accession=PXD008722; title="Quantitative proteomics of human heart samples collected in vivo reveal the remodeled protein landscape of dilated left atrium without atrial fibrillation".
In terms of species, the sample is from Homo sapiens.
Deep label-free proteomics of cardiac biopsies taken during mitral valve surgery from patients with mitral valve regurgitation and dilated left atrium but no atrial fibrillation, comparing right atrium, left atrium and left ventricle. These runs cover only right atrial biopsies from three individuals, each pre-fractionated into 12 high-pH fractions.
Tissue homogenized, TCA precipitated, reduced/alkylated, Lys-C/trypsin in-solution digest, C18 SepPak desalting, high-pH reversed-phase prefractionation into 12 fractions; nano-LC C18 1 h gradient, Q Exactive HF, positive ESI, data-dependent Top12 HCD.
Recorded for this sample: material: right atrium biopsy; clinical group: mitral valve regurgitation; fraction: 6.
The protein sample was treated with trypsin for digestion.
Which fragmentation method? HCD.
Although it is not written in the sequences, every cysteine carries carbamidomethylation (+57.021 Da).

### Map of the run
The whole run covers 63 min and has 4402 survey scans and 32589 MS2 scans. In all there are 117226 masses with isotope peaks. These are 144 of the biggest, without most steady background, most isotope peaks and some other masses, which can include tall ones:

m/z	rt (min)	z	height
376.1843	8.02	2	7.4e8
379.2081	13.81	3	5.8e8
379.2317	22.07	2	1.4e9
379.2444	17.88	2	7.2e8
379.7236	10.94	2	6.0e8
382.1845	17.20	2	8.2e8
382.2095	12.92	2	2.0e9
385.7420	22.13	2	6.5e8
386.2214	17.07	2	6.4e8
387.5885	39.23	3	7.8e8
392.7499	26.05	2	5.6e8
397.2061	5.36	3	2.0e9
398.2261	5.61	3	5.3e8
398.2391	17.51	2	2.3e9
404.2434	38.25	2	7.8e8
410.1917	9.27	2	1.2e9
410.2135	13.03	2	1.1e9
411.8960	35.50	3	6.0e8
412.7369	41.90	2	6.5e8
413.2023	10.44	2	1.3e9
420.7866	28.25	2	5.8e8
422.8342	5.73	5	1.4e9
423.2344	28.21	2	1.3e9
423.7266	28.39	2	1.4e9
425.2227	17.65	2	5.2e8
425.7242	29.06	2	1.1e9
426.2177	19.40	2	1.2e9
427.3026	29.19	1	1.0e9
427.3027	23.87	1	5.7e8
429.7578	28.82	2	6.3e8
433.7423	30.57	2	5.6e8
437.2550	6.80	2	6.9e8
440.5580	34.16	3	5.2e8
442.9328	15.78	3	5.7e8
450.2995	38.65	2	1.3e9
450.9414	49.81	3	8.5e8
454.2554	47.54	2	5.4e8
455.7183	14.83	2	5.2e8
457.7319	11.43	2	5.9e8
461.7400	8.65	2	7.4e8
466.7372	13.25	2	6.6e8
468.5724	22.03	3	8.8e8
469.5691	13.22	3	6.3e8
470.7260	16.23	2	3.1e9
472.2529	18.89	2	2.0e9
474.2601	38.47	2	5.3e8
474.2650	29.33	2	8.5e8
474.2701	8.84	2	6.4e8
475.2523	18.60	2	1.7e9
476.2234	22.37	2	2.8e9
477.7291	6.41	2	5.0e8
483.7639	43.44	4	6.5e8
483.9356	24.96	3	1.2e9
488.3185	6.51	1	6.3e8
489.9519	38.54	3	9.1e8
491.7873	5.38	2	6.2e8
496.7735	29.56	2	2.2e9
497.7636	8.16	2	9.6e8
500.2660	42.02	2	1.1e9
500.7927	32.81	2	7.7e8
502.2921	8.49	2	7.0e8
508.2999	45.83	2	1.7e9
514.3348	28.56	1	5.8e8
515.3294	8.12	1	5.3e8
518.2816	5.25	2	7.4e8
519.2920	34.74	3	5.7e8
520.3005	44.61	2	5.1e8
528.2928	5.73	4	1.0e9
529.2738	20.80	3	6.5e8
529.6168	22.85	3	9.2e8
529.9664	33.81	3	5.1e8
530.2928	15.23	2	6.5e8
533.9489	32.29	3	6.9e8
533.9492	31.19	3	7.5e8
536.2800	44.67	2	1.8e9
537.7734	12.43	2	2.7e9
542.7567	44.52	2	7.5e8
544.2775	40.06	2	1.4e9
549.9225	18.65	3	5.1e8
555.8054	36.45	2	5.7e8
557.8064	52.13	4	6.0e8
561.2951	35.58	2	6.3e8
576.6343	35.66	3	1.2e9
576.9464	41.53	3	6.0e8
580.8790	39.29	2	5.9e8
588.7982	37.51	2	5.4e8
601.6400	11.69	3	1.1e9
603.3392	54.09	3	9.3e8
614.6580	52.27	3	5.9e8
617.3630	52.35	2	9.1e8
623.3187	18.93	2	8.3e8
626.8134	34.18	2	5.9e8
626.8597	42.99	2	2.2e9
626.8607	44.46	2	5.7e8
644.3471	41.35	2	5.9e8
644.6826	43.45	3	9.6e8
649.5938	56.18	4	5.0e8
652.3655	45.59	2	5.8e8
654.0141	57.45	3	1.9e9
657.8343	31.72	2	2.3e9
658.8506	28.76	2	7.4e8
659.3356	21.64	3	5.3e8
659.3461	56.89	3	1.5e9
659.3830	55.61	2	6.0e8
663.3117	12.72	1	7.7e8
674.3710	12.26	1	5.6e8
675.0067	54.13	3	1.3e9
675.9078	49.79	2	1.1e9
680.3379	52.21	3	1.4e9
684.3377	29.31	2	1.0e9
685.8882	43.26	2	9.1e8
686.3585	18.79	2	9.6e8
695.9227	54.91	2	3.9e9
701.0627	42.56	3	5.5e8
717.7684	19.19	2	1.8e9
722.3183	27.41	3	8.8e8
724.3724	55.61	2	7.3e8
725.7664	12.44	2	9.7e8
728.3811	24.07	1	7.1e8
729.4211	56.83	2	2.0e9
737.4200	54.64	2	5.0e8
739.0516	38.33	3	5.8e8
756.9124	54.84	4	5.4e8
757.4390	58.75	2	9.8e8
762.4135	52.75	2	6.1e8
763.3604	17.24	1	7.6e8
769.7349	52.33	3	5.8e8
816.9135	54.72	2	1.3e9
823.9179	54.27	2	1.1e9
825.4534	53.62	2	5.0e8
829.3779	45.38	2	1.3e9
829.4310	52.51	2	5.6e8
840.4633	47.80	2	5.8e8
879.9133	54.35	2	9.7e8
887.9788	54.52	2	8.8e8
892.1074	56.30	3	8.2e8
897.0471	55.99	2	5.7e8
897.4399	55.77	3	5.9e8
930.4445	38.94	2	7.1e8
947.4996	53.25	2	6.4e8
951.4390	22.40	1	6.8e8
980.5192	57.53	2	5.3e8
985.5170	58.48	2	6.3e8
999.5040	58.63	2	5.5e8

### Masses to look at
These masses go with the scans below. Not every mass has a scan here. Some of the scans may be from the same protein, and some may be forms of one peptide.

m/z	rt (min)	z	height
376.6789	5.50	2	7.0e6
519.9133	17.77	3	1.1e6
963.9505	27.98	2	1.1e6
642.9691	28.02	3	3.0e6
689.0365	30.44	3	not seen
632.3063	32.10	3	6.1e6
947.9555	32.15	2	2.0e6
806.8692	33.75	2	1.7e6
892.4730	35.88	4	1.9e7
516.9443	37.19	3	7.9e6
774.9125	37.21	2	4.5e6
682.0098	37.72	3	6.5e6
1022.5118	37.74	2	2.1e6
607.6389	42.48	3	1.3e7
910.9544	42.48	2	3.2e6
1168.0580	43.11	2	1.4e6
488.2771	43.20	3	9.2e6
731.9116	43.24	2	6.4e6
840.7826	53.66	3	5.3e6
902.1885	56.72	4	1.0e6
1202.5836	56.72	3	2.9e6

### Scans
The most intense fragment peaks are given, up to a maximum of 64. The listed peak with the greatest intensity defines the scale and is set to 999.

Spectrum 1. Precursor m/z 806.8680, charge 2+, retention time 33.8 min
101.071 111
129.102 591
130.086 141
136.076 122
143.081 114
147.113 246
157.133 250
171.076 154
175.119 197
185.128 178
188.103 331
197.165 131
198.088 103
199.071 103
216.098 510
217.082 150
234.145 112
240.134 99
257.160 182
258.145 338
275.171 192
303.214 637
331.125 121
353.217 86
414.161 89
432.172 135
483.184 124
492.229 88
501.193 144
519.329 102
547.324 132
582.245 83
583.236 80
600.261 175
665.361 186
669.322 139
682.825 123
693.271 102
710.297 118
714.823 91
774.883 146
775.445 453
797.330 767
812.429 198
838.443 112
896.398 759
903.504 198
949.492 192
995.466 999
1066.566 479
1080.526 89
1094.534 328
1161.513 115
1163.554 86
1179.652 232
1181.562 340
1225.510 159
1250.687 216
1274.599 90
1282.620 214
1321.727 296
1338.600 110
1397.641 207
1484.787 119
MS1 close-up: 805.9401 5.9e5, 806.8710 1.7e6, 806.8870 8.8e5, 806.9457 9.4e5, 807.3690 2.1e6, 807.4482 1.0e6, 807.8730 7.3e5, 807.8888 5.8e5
Ion assignments: 147.113 y1, 234.145 y2, 492.229 y4, 710.297 y5, 797.330 y6, 896.398 y7, 995.466 y8, 1094.534 y9, 1181.562 y10, 1282.620 y11, 1397.641 y12, 216.098 b2, 331.125 b3, 432.172 b4, 129.102 y1-H2O, 130.086 y1-NH3, 693.271 y5-NH3, 1163.554 y10-H2O, 198.088 b2-H2O, 199.071 b2-NH3, 414.161 b4-H2O, 501.193 b5-H2O, 600.261 b6-H2O, 188.103 a2, 217.082 internal TD
Peptide matches:
  NTDTSVVVSW(+31.99)EESK	90%
Protein: Myomesin-1 (MYOM1, P52179)

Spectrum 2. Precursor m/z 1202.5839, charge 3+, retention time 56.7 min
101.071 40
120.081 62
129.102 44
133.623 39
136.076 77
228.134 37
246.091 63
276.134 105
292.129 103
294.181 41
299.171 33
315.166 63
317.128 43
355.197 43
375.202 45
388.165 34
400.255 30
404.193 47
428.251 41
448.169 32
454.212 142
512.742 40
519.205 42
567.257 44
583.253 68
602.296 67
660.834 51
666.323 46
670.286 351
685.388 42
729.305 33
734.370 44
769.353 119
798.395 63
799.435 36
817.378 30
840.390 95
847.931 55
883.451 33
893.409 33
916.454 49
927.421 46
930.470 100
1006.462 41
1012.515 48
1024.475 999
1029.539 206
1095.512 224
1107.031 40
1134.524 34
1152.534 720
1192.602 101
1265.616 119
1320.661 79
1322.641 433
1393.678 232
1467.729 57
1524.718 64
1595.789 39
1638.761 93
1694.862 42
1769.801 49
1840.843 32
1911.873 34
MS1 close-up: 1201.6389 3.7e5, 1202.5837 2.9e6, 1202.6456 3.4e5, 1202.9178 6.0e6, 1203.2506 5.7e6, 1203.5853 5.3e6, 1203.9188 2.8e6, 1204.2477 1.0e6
Ion assignments: 294.181 y2, 454.212 y3, 583.253 y4, 292.129 y4^2+, 670.286 y5, 769.353 y6, 840.390 y7, 927.421 y8, 1024.475 y9, 512.742 y9^2+, 1095.512 y10, 1152.534 y11, 1265.616 y12, 1322.641 y13, 1393.678 y14, 1524.718 y15, 1638.761 y16, 1769.801 y17, 1840.843 y18, 1911.873 y19, 315.166 b3, 428.251 b4, 685.388 b6, 799.435 b7, 930.470 b8, 1029.539 b9, 1192.602 b10, 1320.661 b11, 660.834 b11^2+, 1467.729 b12, 734.370 b12^2+, 1595.789 b13, 798.395 b13^2+, 1694.862 b14, 847.931 b14^2+, 883.451 b15^2+, 1107.031 b19^2+, 129.102 y1-H2O, 1006.462 y9-H2O, 1134.524 y11-H2O, 1012.515 b9-NH3, 400.255 a4, 228.134 internal NL, 246.091 internal NM, 276.134 internal QF, 299.171 internal QVA, 317.128 internal AMN, 355.197 internal PSAV, 375.202 internal FQV, 388.165 internal AAMN, 404.193 internal QFQ, 448.169 internal AMNM, 567.257 internal YQFQ, 101.071 immonium Q, 120.081 immonium F, 136.076 immonium Y
Peptide matches:
  ISNLKENMVYQFQVAAMNMAGLGAPSAVSECFK	99%
Protein: Myomesin-1 (MYOM1, P52179)

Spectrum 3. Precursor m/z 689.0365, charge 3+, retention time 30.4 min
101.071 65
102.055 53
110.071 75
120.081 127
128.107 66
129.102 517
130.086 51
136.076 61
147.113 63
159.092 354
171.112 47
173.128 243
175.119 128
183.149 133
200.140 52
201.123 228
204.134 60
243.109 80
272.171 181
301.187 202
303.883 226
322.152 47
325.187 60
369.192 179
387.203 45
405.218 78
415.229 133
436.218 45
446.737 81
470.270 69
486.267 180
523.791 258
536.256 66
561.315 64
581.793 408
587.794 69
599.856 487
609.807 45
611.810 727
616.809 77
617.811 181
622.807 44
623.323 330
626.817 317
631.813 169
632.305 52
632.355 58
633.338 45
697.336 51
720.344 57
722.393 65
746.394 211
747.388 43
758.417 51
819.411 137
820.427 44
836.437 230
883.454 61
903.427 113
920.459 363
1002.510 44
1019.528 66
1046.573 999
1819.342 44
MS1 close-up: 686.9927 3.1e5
Ion assignments: 147.113 y1, 204.134 y2, 301.187 y3, 415.229 y4, 486.267 y5, 623.323 y6, 722.393 y7, 836.437 y8, 1046.573 y10, 523.791 y10^2+, 758.417 y14^2+, 201.123 b2, 387.203 b3, 920.459 b7, 1019.528 b8, 129.102 y1-H2O, 130.086 y1-NH3, 819.411 y8-NH3, 369.192 b3-H2O, 903.427 b7-NH3, 1002.510 b8-NH3, 173.128 a2, 243.109 internal NQ, 325.187 internal QVP, 470.270 internal KNQV, 561.315 internal PINVH, 632.355 internal PINVHA, 101.071 immonium Q, 110.071 immonium H, 136.076 immonium Y, 159.092 immonium W
Peptide matches:
  VTWYKNQVPINVHANPGK	99%
Protein: Myomesin-1 (MYOM1, P52179)

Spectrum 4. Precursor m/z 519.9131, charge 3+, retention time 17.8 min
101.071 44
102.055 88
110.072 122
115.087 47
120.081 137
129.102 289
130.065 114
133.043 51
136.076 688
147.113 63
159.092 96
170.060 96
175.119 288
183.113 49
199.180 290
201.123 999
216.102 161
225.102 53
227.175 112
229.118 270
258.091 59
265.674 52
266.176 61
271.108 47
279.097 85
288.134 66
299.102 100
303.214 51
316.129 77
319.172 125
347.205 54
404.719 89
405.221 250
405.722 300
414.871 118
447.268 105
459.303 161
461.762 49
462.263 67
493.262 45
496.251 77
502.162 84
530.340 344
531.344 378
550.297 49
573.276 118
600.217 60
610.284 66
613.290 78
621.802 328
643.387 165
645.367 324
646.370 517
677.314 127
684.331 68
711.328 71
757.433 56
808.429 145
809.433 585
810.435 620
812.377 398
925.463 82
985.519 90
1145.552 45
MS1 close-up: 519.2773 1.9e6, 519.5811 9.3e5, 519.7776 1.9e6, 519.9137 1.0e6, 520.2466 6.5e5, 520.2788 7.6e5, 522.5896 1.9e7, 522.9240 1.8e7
Ion assignments: 175.119 y1, 319.172 y3, 447.268 y4, 643.387 y6, 757.433 y7, 985.519 y9, 493.262 y9^2+, 1145.552 y10, 573.276 y10^2+, 621.802 y11^2+, 414.871 y11^3+, 316.129 b2, 613.290 y11-NH3^2+, 677.314 y12-H2O^2+, 288.134 a2, 102.055 immonium E, 133.043 immonium C(cam), 159.092 immonium W
Peptide matches:
  WEPCNNNPVKGSR	99%
Protein: Myomesin-1 (MYOM1, P52179)
Probable co-eluting peptide: DLYDAGVKR, charge 2, m/z 518.78; its peaks: 229.118 b2, 303.214 y2, 459.303 y4, 530.340 y5, 645.367 y6, 808.429 y7

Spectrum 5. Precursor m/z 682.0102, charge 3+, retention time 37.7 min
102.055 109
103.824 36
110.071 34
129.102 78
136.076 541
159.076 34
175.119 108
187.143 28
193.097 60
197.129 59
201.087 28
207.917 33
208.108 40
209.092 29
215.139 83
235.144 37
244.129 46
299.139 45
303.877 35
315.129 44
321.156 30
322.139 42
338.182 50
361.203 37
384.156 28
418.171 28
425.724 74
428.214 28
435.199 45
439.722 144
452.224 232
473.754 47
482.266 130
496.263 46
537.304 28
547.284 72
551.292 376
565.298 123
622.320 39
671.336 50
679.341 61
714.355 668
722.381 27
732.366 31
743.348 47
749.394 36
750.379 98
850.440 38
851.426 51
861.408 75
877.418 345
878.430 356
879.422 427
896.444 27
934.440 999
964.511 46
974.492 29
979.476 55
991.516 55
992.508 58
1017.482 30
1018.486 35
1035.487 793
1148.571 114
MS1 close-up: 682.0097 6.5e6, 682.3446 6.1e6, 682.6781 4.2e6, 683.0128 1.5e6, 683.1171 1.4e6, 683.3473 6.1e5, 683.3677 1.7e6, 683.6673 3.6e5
Ion assignments: 175.119 y1, 338.182 y2, 452.224 y3, 551.292 y4, 714.355 y5, 877.418 y6, 934.440 y7, 1035.487 y8, 1148.571 y9, 896.444 b9, 321.156 y2-NH3, 435.199 y3-NH3, 1017.482 y8-H2O, 208.108 b2-H2O, 209.092 b2-NH3, 565.298 b5-NH3, 622.320 b6-NH3, 679.341 b7-NH3, 749.394 b8-H2O, 750.379 b8-NH3, 878.430 b9-H2O, 879.422 b9-NH3, 439.722 b9-H2O^2+, 991.516 b10-H2O, 992.508 b10-NH3, 496.263 b10-H2O^2+, 547.284 b11-NH3^2+, 159.076 internal TG, 187.143 internal IT-CO, 197.129 internal IT-H2O, 201.087 internal AE, 215.139 internal IT, 244.129 internal DK, 315.129 internal GGAE, 322.139 internal TGY, 384.156 internal GYY, 102.055 immonium E, 136.076 immonium Y, 1018.486 y8-H2O M+1
Peptide matches:
  QPDKIGGAEITGYYVNYR	99%
Protein: Myomesin-1 (MYOM1, P52179)

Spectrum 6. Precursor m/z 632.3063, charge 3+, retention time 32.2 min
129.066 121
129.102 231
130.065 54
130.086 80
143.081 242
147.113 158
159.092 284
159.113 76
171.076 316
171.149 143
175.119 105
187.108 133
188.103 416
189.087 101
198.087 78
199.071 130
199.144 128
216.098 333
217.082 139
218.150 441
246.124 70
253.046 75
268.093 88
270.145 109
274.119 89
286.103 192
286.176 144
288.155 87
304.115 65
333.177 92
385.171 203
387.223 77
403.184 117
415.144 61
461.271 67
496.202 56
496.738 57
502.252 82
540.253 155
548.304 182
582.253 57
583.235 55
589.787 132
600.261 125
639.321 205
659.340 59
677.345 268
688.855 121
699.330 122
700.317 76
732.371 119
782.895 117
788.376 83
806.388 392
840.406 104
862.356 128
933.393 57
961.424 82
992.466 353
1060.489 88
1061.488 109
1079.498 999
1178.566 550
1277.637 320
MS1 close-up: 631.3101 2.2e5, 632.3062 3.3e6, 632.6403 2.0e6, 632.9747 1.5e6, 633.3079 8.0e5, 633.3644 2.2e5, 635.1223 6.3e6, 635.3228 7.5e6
Compared with scan 1, the neutral mass is about 282.18 Da heavier. Recurring here: scan 1's b2 and y1. Moved by the same mass: scan 1's y5 to 992.466 (y8 here), y6 to 1079.498 (y9 here), y7 to 1178.566 (y10 here), y8 to 1277.637 (y11 here).
Ion assignments: 147.113 y1, 218.150 y2, 333.177 y3, 461.271 y4, 548.304 y5, 677.345 y6, 806.388 y7, 992.466 y8, 496.738 y8^2+, 1079.498 y9, 540.253 y9^2+, 1178.566 y10, 589.787 y10^2+, 1277.637 y11, 639.321 y11^2+, 688.855 y12^2+, 732.371 y13^2+, 782.895 y14^2+, 840.406 y15^2+, 216.098 b2, 129.102 y1-H2O, 130.086 y1-NH3, 659.340 y6-H2O, 788.376 y7-H2O, 1061.488 y9-H2O, 198.087 b2-H2O, 199.071 b2-NH3, 415.144 b4-NH3, 600.261 b6-H2O, 699.330 b7-H2O, 700.317 b7-NH3, 188.103 a2, 159.113 internal SV-CO, 171.076 internal TS-H2O, 171.149 internal VV-CO, 187.108 internal SV, 189.087 internal TS, 199.144 internal VV, 217.082 internal TD, 246.124 internal SW-CO, 270.145 internal TSV-H2O, 274.119 internal SW, 286.103 internal DTS-H2O, 286.176 internal SVV, 288.155 internal TSV, 304.115 internal DTS, 387.223 internal TSVV, 403.184 internal DTSV, 159.092 immonium W
Peptide matches:
  NTDTSVVVSWEESKDAK	99%
Protein: Myomesin-1 (MYOM1, P52179)

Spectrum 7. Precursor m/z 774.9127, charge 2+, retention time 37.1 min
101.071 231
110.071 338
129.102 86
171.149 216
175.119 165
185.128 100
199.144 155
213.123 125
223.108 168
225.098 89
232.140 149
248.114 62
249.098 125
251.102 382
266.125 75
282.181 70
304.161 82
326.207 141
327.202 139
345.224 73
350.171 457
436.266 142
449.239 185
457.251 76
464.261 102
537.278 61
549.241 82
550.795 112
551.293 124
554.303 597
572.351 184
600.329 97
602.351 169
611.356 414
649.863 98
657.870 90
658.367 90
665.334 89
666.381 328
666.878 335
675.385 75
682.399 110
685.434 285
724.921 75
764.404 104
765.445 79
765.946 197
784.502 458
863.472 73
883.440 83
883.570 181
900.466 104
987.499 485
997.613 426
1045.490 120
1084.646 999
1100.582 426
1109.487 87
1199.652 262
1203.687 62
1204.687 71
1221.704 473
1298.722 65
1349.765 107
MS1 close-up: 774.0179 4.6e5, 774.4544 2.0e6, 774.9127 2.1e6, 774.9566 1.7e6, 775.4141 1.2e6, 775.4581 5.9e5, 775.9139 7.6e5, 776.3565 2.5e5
Ion assignments: 175.119 y1, 457.251 y4, 554.303 y5, 682.399 y6, 900.466 y7, 987.499 y8, 1100.582 y9, 550.795 y9^2+, 1199.652 y10, 600.329 y10^2+, 1298.722 y11, 649.863 y11^2+, 251.102 b2, 350.171 b3, 449.239 b4, 537.278 y5-NH3, 883.440 y7-NH3, 223.108 a2, 101.071 immonium Q, 551.293 y9^2+ M+1
Peptide matches:
  SYVVLSW(+31.99)KPPGQR	90%
Protein: Myomesin-1 (MYOM1, P52179)

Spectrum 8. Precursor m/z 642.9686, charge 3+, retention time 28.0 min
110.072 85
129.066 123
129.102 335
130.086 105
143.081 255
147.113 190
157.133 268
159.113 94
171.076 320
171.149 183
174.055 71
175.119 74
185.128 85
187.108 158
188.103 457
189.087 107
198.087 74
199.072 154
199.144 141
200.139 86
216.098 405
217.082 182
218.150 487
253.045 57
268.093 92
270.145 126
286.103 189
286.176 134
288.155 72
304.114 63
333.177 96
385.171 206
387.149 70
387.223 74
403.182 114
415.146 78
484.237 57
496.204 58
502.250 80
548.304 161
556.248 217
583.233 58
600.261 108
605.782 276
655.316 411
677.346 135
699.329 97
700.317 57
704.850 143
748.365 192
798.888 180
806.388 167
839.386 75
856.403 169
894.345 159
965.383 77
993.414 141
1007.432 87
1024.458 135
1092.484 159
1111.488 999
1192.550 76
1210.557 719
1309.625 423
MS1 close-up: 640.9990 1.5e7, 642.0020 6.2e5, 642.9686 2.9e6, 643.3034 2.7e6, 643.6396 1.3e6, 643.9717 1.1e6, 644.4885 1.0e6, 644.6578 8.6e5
Relative to scan 6, this peptide measures about 31.99 Da heavier. Recurring here: that scan's b2, y1, y2, y3, y5, y6 and y7. Shifted by that mass, divided by the ion's charge: scan 6's y8 to 1024.458, y9 to 1111.488, y9^2+ to 556.248, y10 to 1210.557, y10^2+ to 605.782.
Ion assignments: 147.113 y1, 218.150 y2, 333.177 y3, 548.304 y5, 677.346 y6, 806.388 y7, 1024.458 y8, 1111.488 y9, 556.248 y9^2+, 1210.557 y10, 605.782 y10^2+, 1309.625 y11, 655.316 y11^2+, 704.850 y12^2+, 748.365 y13^2+, 798.888 y14^2+, 856.403 y15^2+, 216.098 b2, 129.102 y1-H2O, 130.086 y1-NH3, 200.139 y2-H2O, 1007.432 y8-NH3, 1192.550 y10-H2O, 198.087 b2-H2O, 199.072 b2-NH3, 415.146 b4-NH3, 600.261 b6-H2O, 699.329 b7-H2O, 700.317 b7-NH3, 188.103 a2, 159.113 internal SV-CO, 171.076 internal TS-H2O, 171.149 internal VV-CO, 187.108 internal SV, 189.087 internal TS, 199.144 internal VV, 217.082 internal TD, 270.145 internal TSV-H2O, 286.103 internal DTS-H2O, 286.176 internal SVV, 288.155 internal TSV, 304.114 internal DTS, 387.223 internal TSVV, 403.182 internal DTSV
Peptide matches:
  NTDTSVVVSW(+31.99)EESKDAK	90%
Protein: Myomesin-1 (MYOM1, P52179)

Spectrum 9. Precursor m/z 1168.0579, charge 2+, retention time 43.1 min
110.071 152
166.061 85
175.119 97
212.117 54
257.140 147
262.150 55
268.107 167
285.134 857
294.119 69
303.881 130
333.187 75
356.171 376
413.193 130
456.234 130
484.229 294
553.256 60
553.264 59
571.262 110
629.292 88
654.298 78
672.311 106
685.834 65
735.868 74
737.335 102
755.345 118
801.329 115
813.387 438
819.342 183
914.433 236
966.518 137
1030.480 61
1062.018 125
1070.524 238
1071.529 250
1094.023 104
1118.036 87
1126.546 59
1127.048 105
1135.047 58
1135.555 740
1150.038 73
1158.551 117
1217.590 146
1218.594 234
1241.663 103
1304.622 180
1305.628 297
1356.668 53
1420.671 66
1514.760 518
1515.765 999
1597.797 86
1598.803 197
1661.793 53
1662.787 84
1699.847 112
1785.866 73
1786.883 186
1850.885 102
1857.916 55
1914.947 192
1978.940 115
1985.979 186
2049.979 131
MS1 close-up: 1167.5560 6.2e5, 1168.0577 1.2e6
Ion assignments: 175.119 y1, 262.150 y2, 333.187 y3, 813.387 y7, 914.433 y8, 1070.524 y10, 1217.590 y11, 1304.622 y12, 1514.760 y14, 1661.793 y15, 285.134 b2, 356.171 b3, 413.193 b4, 484.229 b5, 571.262 b6, 672.311 b7, 819.342 b8, 1597.797 y15-CH4SO, 1785.866 y17-CH4SO, 553.256 b6-H2O, 654.298 b7-H2O, 755.345 b8-CH4SO, 801.329 b8-H2O, 257.140 a2, 456.234 a5, 1135.047 precursor-CH4SO^2+, 110.071 immonium H, 1071.529 y10 M+1, 1135.555 precursor-CH4SO^2+ M+1, 1218.594 y11 M+1, 1305.628 y12 M+1, 1515.765 y14 M+1, 1598.803 y15-CH4SO M+1, 1662.787 y15 M+1, 1786.883 y17-CH4SO M+1
Peptide matches:
  FHAGASTM(+15.99)PLSFGVTPYGYASR at M+2	99%
Protein: Myomesin-1 (MYOM1, P52179)

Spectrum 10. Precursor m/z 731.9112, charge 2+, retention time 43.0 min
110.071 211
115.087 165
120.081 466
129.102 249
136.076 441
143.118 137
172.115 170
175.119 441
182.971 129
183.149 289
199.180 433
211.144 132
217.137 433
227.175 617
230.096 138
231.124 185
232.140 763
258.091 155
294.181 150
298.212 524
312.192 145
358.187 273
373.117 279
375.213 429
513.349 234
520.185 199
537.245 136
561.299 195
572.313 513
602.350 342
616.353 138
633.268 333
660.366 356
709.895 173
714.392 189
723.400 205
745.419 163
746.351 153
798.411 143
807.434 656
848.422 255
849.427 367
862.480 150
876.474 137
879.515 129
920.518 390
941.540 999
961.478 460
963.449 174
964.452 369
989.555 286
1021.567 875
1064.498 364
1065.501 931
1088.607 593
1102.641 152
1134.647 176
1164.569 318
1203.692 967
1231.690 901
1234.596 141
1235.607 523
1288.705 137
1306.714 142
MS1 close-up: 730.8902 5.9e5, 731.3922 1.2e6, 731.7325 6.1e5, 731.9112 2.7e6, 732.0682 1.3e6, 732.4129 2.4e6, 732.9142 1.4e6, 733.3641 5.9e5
Ion assignments: 175.119 y1, 232.140 y2, 745.419 y7, 941.540 y9, 1088.607 y10, 375.213 b3, 876.474 b8, 989.555 b9, 1102.641 b10, 1231.690 b11, 1288.705 b12, 358.187 b3-NH3, 1203.692 a11, 723.400 precursor-NH3^2+, 120.081 immonium F
Peptide matches:
  FARFPVTGLIEGR	99%
Protein: Myomesin-1 (MYOM1, P52179)

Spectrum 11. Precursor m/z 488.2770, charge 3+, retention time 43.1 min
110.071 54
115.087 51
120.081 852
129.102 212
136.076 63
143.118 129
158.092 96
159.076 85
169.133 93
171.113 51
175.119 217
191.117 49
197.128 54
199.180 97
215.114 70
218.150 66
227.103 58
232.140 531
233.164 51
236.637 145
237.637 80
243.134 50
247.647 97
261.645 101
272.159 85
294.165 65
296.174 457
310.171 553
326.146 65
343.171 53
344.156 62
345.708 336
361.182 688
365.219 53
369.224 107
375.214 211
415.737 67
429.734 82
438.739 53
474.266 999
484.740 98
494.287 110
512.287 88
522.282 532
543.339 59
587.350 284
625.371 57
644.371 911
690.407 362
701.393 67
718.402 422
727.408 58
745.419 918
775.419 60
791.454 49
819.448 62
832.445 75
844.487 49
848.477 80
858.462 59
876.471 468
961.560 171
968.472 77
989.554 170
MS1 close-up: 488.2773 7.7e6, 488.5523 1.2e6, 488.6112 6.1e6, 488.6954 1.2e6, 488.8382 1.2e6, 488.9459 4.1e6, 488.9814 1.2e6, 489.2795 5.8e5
Same neutral mass as scan 10, in a different charge state and at about the same time. The peaks in common include that scan's b3, b8, b9, y1, y2 and y7.
Ion assignments: 175.119 y1, 232.140 y2, 361.182 y3, 474.266 y4, 237.637 y4^2+, 587.350 y5, 644.371 y6, 745.419 y7, 844.487 y8, 375.214 b3, 522.282 b4, 261.645 b4^2+, 310.171 b5^2+, 718.402 b6, 819.448 b7, 876.471 b8, 438.739 b8^2+, 989.554 b9, 158.092 y1-NH3, 215.114 y2-NH3, 343.171 y3-H2O, 344.156 y3-NH3, 727.408 y7-H2O, 858.462 b8-H2O, 429.734 b8-H2O^2+, 191.117 a2, 494.287 a4, 690.407 a6, 791.454 a7, 848.477 a8, 961.560 a9, 143.118 internal GL-CO, 159.076 internal TG, 169.133 internal PV-CO, 171.113 internal GL, 197.128 internal PV, 243.134 internal IE, 272.159 internal TGL, 120.081 immonium F
Peptide matches:
  FARFPVTGLIEGR	99%
Protein: Myomesin-1 (MYOM1, P52179)

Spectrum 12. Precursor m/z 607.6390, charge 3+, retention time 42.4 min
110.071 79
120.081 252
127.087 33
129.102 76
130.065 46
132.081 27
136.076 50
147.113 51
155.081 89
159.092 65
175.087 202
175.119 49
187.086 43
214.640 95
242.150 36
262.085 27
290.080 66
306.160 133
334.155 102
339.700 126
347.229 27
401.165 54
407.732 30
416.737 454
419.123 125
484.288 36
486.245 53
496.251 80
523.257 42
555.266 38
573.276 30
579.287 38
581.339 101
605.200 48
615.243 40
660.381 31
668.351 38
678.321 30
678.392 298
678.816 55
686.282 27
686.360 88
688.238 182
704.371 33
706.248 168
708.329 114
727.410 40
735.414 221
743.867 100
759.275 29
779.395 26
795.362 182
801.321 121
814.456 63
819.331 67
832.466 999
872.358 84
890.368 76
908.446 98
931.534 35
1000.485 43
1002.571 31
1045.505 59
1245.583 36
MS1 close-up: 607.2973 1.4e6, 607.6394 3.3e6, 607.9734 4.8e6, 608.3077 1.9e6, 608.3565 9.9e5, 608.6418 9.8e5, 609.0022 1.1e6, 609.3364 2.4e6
Ion assignments: 147.113 y1, 347.229 y3, 484.288 y4, 581.339 y5, 678.392 y6, 339.700 y6^2+, 735.414 y7, 832.466 y8, 416.737 y8^2+, 931.534 y9, 1002.571 y10, 290.080 b2, 419.123 b3, 605.200 b4, 706.248 b5, 819.331 b6, 890.368 b7, 129.102 y1-H2O, 660.381 y6-H2O, 814.456 y8-H2O, 407.732 y8-H2O^2+, 688.238 b5-H2O, 801.321 b6-H2O, 872.358 b7-H2O, 262.085 a2, 127.087 internal PG-CO, 155.081 internal PG, 486.245 internal PGPPH, 573.276 internal PGPPHS, 110.071 immonium H, 159.092 immonium W
Peptide matches:
  CEEWTIAVPGPPHSLK	99%
Protein: Myomesin-1 (MYOM1, P52179)

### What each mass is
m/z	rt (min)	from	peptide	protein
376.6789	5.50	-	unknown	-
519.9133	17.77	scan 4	WEPCNNNPVKGSR	MYOM1
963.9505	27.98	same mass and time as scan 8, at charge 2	NTDTSVVVSW(+31.99)EESKDAK	MYOM1
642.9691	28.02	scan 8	NTDTSVVVSW(+31.99)EESKDAK	MYOM1
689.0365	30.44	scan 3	VTWYKNQVPINVHANPGK	MYOM1
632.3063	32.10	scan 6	NTDTSVVVSWEESKDAK	MYOM1
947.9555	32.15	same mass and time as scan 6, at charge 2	NTDTSVVVSWEESKDAK	MYOM1
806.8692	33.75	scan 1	NTDTSVVVSW(+31.99)EESK	MYOM1
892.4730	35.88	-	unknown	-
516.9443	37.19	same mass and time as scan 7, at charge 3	SYVVLSW(+31.99)KPPGQR	MYOM1
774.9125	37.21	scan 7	SYVVLSW(+31.99)KPPGQR	MYOM1
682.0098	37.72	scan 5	QPDKIGGAEITGYYVNYR	MYOM1
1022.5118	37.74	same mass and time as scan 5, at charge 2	QPDKIGGAEITGYYVNYR	MYOM1
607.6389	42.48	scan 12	CEEWTIAVPGPPHSLK	MYOM1
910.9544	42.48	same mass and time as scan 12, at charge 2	CEEWTIAVPGPPHSLK	MYOM1
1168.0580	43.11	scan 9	FHAGASTM(+15.99)PLSFGVTPYGYASR at M+2	MYOM1
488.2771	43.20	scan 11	FARFPVTGLIEGR	MYOM1
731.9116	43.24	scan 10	FARFPVTGLIEGR	MYOM1
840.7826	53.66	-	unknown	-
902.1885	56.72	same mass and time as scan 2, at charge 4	ISNLKENMVYQFQVAAMNMAGLGAPSAVSECFK	MYOM1
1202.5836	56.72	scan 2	ISNLKENMVYQFQVAAMNMAGLGAPSAVSECFK	MYOM1

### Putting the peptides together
- Scans 1, 2, 3, 4, 5, 6, 7, 8, 9, 10, 11 and 12: 10 peptides of Myomesin-1 (MYOM1, P52179). These scans cover residues 308-325, 381-402, 566-578, 652-664, 750-766, 783-795, 956-973 and 998-1046 of its 1685 residues.